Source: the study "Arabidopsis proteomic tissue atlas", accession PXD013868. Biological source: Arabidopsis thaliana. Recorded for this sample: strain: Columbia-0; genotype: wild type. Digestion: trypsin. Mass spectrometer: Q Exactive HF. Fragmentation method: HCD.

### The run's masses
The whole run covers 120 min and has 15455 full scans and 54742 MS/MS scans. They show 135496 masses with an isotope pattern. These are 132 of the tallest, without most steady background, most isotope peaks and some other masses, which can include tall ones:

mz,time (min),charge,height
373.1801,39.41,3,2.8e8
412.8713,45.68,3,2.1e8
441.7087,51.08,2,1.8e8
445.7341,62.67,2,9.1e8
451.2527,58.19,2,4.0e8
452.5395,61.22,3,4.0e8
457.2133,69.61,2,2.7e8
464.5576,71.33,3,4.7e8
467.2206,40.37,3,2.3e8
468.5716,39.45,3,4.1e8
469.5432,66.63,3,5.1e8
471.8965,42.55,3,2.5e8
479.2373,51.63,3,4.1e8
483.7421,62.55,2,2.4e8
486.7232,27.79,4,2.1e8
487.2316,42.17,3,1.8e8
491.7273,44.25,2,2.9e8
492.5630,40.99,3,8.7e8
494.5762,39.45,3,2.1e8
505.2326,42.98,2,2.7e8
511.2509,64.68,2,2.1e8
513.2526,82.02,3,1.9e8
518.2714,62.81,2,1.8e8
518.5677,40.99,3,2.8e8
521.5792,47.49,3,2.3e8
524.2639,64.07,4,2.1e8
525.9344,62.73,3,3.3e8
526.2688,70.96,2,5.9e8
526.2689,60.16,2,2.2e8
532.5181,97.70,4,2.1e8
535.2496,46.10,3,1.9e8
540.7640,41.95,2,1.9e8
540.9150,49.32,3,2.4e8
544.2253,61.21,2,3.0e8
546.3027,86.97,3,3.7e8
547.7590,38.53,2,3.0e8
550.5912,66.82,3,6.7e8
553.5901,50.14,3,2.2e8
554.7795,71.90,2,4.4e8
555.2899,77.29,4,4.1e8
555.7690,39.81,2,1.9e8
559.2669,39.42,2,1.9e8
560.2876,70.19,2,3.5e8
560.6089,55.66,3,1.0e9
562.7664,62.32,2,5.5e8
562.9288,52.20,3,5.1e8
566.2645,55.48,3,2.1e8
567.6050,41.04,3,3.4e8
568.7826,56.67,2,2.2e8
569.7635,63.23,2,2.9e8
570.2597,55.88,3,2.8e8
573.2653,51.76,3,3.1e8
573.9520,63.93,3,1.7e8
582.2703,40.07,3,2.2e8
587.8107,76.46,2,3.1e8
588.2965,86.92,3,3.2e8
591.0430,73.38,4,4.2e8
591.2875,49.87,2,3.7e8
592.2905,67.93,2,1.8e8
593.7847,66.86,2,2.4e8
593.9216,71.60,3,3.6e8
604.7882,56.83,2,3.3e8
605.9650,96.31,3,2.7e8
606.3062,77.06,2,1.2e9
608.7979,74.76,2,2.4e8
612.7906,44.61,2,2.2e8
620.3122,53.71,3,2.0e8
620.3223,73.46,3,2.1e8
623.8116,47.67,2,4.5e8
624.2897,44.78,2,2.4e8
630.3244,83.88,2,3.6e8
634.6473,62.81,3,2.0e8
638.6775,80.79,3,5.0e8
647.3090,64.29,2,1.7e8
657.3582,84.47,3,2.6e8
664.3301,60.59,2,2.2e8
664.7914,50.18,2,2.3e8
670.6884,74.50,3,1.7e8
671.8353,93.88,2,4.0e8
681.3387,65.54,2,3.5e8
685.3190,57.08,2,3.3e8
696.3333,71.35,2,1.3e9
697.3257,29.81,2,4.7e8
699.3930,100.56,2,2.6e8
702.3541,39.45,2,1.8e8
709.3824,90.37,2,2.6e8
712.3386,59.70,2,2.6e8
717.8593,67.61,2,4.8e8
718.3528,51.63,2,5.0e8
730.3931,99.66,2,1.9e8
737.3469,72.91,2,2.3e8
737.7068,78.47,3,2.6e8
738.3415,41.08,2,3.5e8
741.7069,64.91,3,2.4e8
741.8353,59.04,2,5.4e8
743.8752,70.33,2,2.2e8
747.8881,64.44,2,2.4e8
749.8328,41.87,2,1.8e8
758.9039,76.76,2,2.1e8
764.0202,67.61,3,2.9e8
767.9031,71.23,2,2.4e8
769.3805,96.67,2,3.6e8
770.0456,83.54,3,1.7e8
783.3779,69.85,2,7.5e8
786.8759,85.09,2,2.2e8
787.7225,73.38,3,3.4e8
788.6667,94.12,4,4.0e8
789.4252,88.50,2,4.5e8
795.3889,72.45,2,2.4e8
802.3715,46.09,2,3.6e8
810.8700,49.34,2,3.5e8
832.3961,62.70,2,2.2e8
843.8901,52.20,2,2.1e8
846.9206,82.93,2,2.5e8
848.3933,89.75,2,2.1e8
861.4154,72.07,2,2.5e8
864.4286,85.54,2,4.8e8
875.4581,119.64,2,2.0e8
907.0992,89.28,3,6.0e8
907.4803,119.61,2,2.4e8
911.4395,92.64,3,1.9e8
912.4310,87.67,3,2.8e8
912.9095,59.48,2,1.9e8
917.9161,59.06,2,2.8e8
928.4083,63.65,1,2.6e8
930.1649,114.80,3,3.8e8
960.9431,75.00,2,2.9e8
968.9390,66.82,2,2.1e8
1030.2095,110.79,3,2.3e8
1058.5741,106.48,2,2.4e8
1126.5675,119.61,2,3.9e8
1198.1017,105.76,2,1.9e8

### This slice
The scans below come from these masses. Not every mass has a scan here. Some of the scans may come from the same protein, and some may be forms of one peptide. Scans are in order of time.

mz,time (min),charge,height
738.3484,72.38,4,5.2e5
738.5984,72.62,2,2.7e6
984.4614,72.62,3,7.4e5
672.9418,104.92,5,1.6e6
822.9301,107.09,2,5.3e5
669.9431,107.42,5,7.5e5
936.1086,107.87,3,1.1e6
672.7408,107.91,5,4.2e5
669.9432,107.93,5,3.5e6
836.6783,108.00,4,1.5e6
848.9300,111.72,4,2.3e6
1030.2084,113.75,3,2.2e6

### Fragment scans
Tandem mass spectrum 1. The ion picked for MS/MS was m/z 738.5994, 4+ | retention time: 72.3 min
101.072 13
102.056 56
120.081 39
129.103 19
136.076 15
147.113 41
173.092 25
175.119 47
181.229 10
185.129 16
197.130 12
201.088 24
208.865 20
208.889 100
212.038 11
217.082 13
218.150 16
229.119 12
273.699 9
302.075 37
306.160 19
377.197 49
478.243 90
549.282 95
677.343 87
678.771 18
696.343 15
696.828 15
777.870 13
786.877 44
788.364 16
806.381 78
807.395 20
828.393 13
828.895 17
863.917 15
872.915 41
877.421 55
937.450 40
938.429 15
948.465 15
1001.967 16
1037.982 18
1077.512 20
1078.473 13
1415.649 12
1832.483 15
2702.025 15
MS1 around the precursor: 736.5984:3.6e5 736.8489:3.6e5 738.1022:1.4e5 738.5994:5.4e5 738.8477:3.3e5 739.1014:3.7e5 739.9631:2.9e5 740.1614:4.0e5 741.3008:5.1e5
Top candidate: KKQGGDGNEEVSETITAEEAAEQATAMR at M+1, 90%
From: Protein CLMP1 (CLMP1, O48802)
Assigned peaks: 549.282 -> y5 | 478.243 -> y4 | 677.343 -> y6 | 806.381 -> y7 | 102.056 -> imm E | 877.421 -> y8 | 377.197 -> y3 | 175.119 -> y1 | 786.877 -> b15²⁺ | 872.915 -> b17²⁺ | 937.450 -> b18²⁺ | 173.092 -> int TA | 201.088 -> int AE | 1077.512 -> y10 | 306.160 -> y2 | 129.103 -> b2²⁺ | 828.895 -> b16-NH3²⁺ | 1001.967 -> b19²⁺ | 788.364 -> y7-H2O | 948.465 -> y9 | 863.917 -> b17-H2O²⁺ | 828.393 -> b16-H2O²⁺ | 101.072 -> imm Q | 777.870 -> b15-H2O²⁺ | 217.082 -> int SE | 229.119 -> int EV

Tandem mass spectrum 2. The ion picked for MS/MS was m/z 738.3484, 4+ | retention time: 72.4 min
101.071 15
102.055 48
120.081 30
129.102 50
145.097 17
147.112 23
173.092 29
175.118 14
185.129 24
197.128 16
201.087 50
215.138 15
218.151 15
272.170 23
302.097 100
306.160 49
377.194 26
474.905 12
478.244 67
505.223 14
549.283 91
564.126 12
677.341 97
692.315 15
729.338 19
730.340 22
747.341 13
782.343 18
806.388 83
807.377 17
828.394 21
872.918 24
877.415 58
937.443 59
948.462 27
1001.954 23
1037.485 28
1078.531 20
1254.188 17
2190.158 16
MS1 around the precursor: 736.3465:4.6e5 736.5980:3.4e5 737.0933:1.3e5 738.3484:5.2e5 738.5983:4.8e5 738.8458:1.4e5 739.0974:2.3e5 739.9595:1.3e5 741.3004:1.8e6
Top candidate: KKQGGDGNEEVSETITAEEAAEQATAMR, 90%
From: Protein CLMP1 (CLMP1, O48802)
Assigned peaks: 677.341 -> y6 | 549.283 -> y5 | 806.388 -> y7 | 478.244 -> y4 | 937.443 -> b18²⁺ | 877.415 -> y8 | 201.087 -> int AE | 129.102 -> b2²⁺ | 306.160 -> y2 | 102.055 -> imm E | 173.092 -> int TA | 1037.485 -> b20²⁺ | 948.462 -> y9 | 377.194 -> y3 | 872.918 -> b17²⁺ | 1001.954 -> b19²⁺ | 730.340 -> b14²⁺ | 828.394 -> b16-H2O²⁺ | 145.097 -> int TA-CO | 197.128 -> int TI-H2O | 101.071 -> imm Q | 215.138 -> int TI | 175.118 -> y1

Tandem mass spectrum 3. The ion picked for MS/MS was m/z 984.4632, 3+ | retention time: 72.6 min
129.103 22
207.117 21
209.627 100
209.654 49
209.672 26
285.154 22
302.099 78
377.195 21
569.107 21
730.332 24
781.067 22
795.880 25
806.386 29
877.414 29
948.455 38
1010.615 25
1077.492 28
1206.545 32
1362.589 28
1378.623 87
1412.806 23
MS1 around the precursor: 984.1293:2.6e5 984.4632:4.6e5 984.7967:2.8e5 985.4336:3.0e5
Top candidate: KKQGGDGNEEVSETITAEEAAEQATAMR at M+1, 90%
From: Protein CLMP1 (CLMP1, O48802)
Assigned peaks: 1378.623 -> y13 | 948.455 -> y9 | 1206.545 -> y11 | 877.414 -> y8 | 806.386 -> y7 | 1077.492 -> y10 | 730.332 -> b14²⁺ | 129.103 -> b2²⁺ | 377.195 -> y3

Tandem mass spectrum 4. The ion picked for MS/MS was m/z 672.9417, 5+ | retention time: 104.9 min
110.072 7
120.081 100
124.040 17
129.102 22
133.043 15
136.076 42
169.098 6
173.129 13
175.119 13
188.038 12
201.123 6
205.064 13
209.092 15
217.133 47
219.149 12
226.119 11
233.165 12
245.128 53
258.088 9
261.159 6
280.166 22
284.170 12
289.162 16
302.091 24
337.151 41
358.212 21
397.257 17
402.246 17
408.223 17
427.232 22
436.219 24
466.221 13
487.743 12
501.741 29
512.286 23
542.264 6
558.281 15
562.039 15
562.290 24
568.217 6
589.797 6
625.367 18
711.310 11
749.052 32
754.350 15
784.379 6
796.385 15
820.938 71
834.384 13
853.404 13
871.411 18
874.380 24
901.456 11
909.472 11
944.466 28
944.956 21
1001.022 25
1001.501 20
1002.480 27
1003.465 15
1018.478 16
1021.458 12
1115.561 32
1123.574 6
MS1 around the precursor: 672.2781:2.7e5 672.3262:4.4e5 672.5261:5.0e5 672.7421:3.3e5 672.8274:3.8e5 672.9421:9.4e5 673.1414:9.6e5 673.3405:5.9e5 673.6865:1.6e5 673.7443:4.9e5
Top candidate: GM(+15.99)EFKPQPAIPFISC(+57.02)PPEHIEEALLDIHK at M+1, 90%
From: Protein argonaute 5 (AGO5, Q9SJK3)
Assigned peaks: 120.081 -> imm F | 820.938 -> y14²⁺ | 749.052 -> y19³⁺ | 1115.561 -> b10 | 501.741 -> b9²⁺ | 944.466 -> y16²⁺ | 1002.480 -> b9 | 1001.022 -> y17²⁺ | 512.286 -> y4 | 129.102 -> y1-H2O | 358.212 -> int IPF | 625.367 -> y5 | 397.257 -> y3 | 558.281 -> b10²⁺ | 133.043 -> imm C(cam) | 205.064 -> b2 | 466.221 -> b8²⁺ | 834.384 -> b7 | 284.170 -> y2 | 110.072 -> imm H

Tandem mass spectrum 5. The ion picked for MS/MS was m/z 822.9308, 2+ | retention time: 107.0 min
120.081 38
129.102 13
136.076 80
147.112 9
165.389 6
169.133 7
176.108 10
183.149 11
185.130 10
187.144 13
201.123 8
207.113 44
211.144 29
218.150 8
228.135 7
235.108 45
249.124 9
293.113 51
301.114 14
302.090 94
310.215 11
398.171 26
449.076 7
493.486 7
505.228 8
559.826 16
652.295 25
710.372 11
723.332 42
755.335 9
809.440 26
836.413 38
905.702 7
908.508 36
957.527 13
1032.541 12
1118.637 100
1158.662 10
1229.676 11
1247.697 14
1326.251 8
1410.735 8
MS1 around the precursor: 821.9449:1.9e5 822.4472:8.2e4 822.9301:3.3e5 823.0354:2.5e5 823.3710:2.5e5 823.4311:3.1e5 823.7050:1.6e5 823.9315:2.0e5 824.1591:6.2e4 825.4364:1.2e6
Top candidate: SFYEPIVVTDFISK, 99%
From: Protein argonaute 5 (AGO5, Q9SJK3)
Assigned peaks: 1118.637 -> y10 | 136.076 -> imm Y | 293.113 -> int YE | 235.108 -> b2 | 207.113 -> a2 | 120.081 -> imm F | 836.413 -> b7 | 908.508 -> y8 | 211.144 -> int PI | 398.171 -> b3 | 809.440 -> y7 | 559.826 -> y10²⁺ | 1247.697 -> y11 | 129.102 -> y1-H2O | 310.215 -> int PIV | 710.372 -> y6 | 1229.676 -> y11-H2O | 183.149 -> int PI-CO | 147.112 -> y1 | 201.123 -> int VT

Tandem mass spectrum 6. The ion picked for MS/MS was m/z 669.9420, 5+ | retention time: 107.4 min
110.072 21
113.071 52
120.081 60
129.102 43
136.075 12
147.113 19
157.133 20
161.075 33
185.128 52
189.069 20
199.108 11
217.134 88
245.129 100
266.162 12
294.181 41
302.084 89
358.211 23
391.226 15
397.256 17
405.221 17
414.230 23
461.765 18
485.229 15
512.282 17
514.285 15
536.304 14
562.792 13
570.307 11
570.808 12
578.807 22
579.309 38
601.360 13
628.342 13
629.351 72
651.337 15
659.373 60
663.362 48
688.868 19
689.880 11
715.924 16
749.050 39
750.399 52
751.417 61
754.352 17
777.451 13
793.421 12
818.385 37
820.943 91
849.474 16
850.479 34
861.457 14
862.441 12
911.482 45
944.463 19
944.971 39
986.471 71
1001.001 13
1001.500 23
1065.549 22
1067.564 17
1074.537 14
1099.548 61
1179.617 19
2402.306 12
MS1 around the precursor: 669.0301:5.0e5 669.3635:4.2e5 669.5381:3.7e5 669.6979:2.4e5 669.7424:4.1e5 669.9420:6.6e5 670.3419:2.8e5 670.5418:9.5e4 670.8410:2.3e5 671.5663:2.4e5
Top candidate: GMEFKPQPAIPFISC(+57.02)PPEHIEEALLDIHK at M+2, 90%
From: Protein argonaute 5 (AGO5, Q9SJK3)
Assigned peaks: 820.943 -> y14²⁺ | 986.471 -> b9 | 1099.548 -> b10 | 659.373 -> y11²⁺ | 120.081 -> imm F | 129.102 -> y1-H2O | 944.971 -> y16²⁺ iso1 | 749.050 -> y19³⁺ | 818.385 -> b7 | 161.075 -> a2 | 1001.500 -> y17²⁺ iso1 | 358.211 -> int IPF | 1065.549 -> y18-H2O²⁺ | 110.072 -> imm H | 189.069 -> b2 | 147.113 -> y1 | 944.463 -> y16²⁺ | 1179.617 -> y20²⁺ | 397.256 -> y3 | 1067.564 -> y9 | 512.282 -> y4 | 485.229 -> b9-NH3²⁺ | 1074.537 -> y18²⁺ | 1001.001 -> y17²⁺ | 266.162 -> y2-H2O

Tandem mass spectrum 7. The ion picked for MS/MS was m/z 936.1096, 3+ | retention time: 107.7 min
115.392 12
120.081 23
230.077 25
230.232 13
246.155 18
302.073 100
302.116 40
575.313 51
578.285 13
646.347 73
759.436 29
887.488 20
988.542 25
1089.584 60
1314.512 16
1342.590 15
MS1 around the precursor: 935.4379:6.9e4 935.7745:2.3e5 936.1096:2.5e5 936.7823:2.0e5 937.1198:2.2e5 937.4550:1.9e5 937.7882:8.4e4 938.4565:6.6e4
Top candidate: N(+0.98)NYNDDLSKEFGMSVTTQLASIEAR at M+2, 50%; or NN(+0.98)YNDDLSKEFGMSVTTQLASIEAR at M+2, 35%
From: Protein argonaute 5 (AGO5, Q9SJK3)
Assigned peaks under the best match: 646.347 -> y6 | 1089.584 -> y10 | 575.313 -> y5 | 759.436 -> y7 | 988.542 -> y9 | 230.077 -> b2 | 120.081 -> imm F | 887.488 -> y8 | 246.155 -> y2

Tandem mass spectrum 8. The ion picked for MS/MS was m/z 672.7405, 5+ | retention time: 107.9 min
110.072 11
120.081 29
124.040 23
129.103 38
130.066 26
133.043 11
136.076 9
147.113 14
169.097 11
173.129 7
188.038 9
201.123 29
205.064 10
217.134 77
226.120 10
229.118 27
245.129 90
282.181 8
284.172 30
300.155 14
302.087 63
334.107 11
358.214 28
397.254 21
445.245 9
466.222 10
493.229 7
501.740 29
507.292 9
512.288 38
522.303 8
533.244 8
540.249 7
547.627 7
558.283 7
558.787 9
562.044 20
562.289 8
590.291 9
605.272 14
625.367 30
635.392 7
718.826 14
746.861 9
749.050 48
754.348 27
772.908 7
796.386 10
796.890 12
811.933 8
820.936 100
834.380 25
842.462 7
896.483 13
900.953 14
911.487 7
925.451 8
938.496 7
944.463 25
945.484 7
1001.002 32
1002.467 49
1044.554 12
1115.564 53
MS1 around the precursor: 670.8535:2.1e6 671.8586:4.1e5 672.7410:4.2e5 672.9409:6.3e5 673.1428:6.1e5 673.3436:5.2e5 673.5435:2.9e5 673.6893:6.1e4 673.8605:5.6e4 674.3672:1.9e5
Top candidate: GM(+15.99)EFKPQPAIPFISC(+57.02)PPEHIEEALLDIHK, 99%
From: Protein argonaute 5 (AGO5, Q9SJK3)
Assigned peaks: 820.936 -> y14²⁺ | 245.129 -> int PF | 217.134 -> int PF-CO | 1115.564 -> b10 | 1002.467 -> b9 | 749.050 -> y19³⁺ | 512.288 -> y4 | 129.103 -> y1-H2O | 1001.002 -> y17²⁺ | 284.172 -> y2 | 625.367 -> y5 | 201.123 -> int IS | 501.740 -> b9²⁺ | 120.081 -> imm F | 358.214 -> int IPF | 229.118 -> int LD | 834.380 -> b7 | 944.463 -> y16²⁺ | 397.254 -> y3 | 147.113 -> y1 | 900.953 -> y15²⁺ | 605.272 -> int PFISC(+57.02) | 110.072 -> imm H | 169.097 -> int PA | 334.107 -> b3 | 133.043 -> imm C(cam) | 466.222 -> b8²⁺ | 205.064 -> b2 | 226.120 -> int PQ | 445.245 -> int PFIS | 507.292 -> int PQPAI | 558.787 -> b10²⁺ iso1 | 811.933 -> y14-H2O²⁺ | 282.181 -> int PAI | 558.283 -> b10²⁺ | 173.129 -> int IS-CO | 547.627 -> y14³⁺ | 493.229 -> b9-NH3²⁺

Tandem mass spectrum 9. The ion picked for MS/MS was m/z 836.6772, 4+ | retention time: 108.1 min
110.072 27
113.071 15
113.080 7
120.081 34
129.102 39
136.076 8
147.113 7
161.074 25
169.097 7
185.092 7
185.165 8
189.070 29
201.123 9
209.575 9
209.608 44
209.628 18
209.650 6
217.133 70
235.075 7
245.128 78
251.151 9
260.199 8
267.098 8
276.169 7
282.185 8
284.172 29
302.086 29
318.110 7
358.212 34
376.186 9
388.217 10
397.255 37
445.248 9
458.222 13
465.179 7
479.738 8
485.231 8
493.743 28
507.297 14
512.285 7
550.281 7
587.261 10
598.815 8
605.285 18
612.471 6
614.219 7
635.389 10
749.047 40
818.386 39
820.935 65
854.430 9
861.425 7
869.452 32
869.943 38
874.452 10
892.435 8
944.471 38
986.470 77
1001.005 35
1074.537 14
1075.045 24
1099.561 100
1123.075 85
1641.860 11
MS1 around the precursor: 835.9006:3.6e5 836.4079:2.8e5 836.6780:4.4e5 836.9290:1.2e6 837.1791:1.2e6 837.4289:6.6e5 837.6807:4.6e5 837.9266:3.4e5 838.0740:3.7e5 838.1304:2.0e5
Compared with scan 8, this peptide measures about 15.99 Da lighter. The peaks in common include that scan's y1, y2, y3, y4, y14²⁺, y16²⁺, y17²⁺ and y19³⁺. Shifted by that mass, divided by the ion's charge: scan 8's b7 to 818.386, b8²⁺ to 458.222, b9 to 986.470, b9²⁺ to 493.743, b10 to 1099.561.
Top candidate: GMEFKPQPAIPFISC(+57.02)PPEHIEEALLDIHK, 99%
From: Protein argonaute 5 (AGO5, Q9SJK3)
Assigned peaks: 1099.561 -> b10 | 1123.075 -> y19²⁺ | 245.128 -> int PF | 986.470 -> b9 | 217.133 -> int PF-CO | 820.935 -> y14²⁺ | 749.047 -> y19³⁺ | 818.386 -> b7 | 129.102 -> y1-H2O | 944.471 -> y16²⁺ | 397.255 -> y3 | 1001.005 -> y17²⁺ | 120.081 -> imm F | 358.212 -> int IPF | 284.172 -> y2 | 189.070 -> b2 | 493.743 -> b9²⁺ | 110.072 -> imm H | 161.074 -> a2 | 1075.045 -> y18²⁺ iso1 | 1074.537 -> y18²⁺ | 458.222 -> b8²⁺ | 201.123 -> int IS | 445.248 -> int PFIS | 251.151 -> int HI | 485.231 -> b9-NH3²⁺ | 892.435 -> b16-NH3²⁺ | 598.815 -> b11²⁺ | 276.169 -> int FK | 318.110 -> b3 | 147.113 -> y1 | 169.097 -> int PA | 512.285 -> y4 | 550.281 -> b10²⁺ | 465.179 -> b4

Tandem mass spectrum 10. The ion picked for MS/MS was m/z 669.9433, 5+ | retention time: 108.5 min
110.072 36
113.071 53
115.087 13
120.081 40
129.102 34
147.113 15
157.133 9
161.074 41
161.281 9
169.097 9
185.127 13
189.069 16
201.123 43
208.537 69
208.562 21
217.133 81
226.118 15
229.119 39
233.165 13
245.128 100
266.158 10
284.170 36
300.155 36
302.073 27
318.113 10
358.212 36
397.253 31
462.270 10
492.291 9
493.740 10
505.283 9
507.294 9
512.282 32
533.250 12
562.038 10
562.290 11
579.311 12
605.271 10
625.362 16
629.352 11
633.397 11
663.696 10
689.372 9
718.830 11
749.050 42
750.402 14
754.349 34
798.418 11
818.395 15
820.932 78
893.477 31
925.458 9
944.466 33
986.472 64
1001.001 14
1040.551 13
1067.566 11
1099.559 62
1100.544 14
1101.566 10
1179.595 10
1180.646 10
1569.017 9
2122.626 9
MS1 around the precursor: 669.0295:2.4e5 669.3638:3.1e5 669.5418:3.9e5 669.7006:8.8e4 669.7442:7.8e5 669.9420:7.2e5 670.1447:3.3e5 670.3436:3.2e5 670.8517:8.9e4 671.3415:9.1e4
Top candidate: GMEFKPQPAIPFISC(+57.02)PPEHIEEALLDIHK at M+2, 99%
From: Protein argonaute 5 (AGO5, Q9SJK3)
Assigned peaks: 245.128 -> int PF | 217.133 -> int PF-CO | 820.932 -> y14²⁺ | 986.472 -> b9 | 1099.559 -> b10 | 201.123 -> int IS | 749.050 -> y19³⁺ | 161.074 -> a2 | 120.081 -> imm F | 229.119 -> int LD | 110.072 -> imm H | 284.170 -> y2 | 358.212 -> int IPF | 129.102 -> y1-H2O | 944.466 -> y16²⁺ | 512.282 -> y4 | 397.253 -> y3 | 625.362 -> y5 | 189.069 -> b2 | 147.113 -> y1 | 226.118 -> int PQ | 818.395 -> b7 | 1001.001 -> y17²⁺ | 185.127 -> int AI | 1067.566 -> y9 | 1179.595 -> y20²⁺ | 493.740 -> b9²⁺ | 605.271 -> int PFISC(+57.02) | 318.113 -> b3 | 266.158 -> y2-H2O | 1180.646 -> y10 | 507.294 -> int PQPAI | 169.097 -> int PA | 157.133 -> int AI-CO

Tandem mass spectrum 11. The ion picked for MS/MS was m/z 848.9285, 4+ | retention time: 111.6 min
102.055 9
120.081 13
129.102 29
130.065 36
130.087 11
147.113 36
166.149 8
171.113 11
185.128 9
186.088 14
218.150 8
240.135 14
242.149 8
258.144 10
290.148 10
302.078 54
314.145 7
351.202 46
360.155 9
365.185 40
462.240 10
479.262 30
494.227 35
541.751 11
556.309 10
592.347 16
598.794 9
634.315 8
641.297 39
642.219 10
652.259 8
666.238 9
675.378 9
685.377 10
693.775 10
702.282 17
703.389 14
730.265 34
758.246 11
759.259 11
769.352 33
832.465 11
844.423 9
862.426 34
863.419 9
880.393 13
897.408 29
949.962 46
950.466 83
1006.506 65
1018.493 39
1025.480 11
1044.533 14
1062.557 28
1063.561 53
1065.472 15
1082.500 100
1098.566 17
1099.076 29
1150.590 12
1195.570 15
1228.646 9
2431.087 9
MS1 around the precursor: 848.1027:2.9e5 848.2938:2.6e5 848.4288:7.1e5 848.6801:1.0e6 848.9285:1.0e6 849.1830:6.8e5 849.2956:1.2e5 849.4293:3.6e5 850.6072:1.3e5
Top candidate: EKYEQALSIKPDFYEGLLALGQQQFEM(+15.99)AK at M+2, 99%
From: Protein CLMP1 (CLMP1, O48802)
Assigned peaks: 1082.500 -> y9 | 950.466 -> b16²⁺ iso1 | 1006.506 -> b17²⁺ | 1063.561 -> b9 iso1 | 949.962 -> b16²⁺ | 365.185 -> y3 | 641.297 -> y5 | 1018.493 -> y9-CH4SO | 147.113 -> y1 | 494.227 -> y4 | 862.426 -> b7 | 769.352 -> y6 | 1099.076 -> b19²⁺ iso1 | 129.102 -> y1-H2O | 897.408 -> y7 | 1062.557 -> b9 | 1098.566 -> b19²⁺ | 1195.570 -> y10 | 1065.472 -> y9-NH3 | 186.088 -> int GQ | 1044.533 -> b9-H2O | 240.135 -> b2-H2O | 880.393 -> y7-NH3 | 120.081 -> imm F | 171.113 -> int GL | 1025.480 -> y8 | 541.751 -> y9²⁺ | 130.087 -> y1-NH3 | 258.144 -> b2 | 185.128 -> int AL | 844.423 -> b7-H2O | 360.155 -> int PDF | 102.055 -> a1 | 652.259 -> int PDFYE | 218.150 -> y2 | 242.149 -> int ALG | 314.145 -> int GQQ

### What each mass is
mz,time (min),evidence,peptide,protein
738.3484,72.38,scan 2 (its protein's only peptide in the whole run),KKQGGDGNEEVSETITAEEAAEQATAMR,CLMP1 (rests on one peptide)
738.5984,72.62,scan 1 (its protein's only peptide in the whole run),KKQGGDGNEEVSETITAEEAAEQATAMR at M+1,CLMP1 (rests on one peptide)
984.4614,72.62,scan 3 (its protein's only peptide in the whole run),KKQGGDGNEEVSETITAEEAAEQATAMR at M+1,CLMP1 (rests on one peptide)
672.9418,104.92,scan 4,GM(+15.99)EFKPQPAIPFISC(+57.02)PPEHIEEALLDIHK at M+1,AGO5
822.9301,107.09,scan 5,SFYEPIVVTDFISK,AGO5
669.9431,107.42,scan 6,GMEFKPQPAIPFISC(+57.02)PPEHIEEALLDIHK at M+2,AGO5
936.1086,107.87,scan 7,N(+0.98)NYNDDLSKEFGMSVTTQLASIEAR at M+2 (uncertain),AGO5
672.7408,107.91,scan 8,GM(+15.99)EFKPQPAIPFISC(+57.02)PPEHIEEALLDIHK,AGO5
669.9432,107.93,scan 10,GMEFKPQPAIPFISC(+57.02)PPEHIEEALLDIHK at M+2,AGO5
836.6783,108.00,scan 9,GMEFKPQPAIPFISC(+57.02)PPEHIEEALLDIHK,AGO5
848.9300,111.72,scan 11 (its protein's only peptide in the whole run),EKYEQALSIKPDFYEGLLALGQQQFEM(+15.99)AK at M+2,CLMP1 (rests on one peptide)
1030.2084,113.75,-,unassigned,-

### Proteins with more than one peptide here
- Scans 1, 2, 3 and 11: 2 peptides of Protein CLMP1 (CLMP1, O48802). These scans cover residues 558-586 and 652-679 of its 751 residues.
- Scans 4, 5, 6, 7, 8, 9 and 10: 3 peptides of Protein argonaute 5 (AGO5, Q9SJK3). These scans cover residues 354-367, 509-533 and 603-631 of its 997 residues.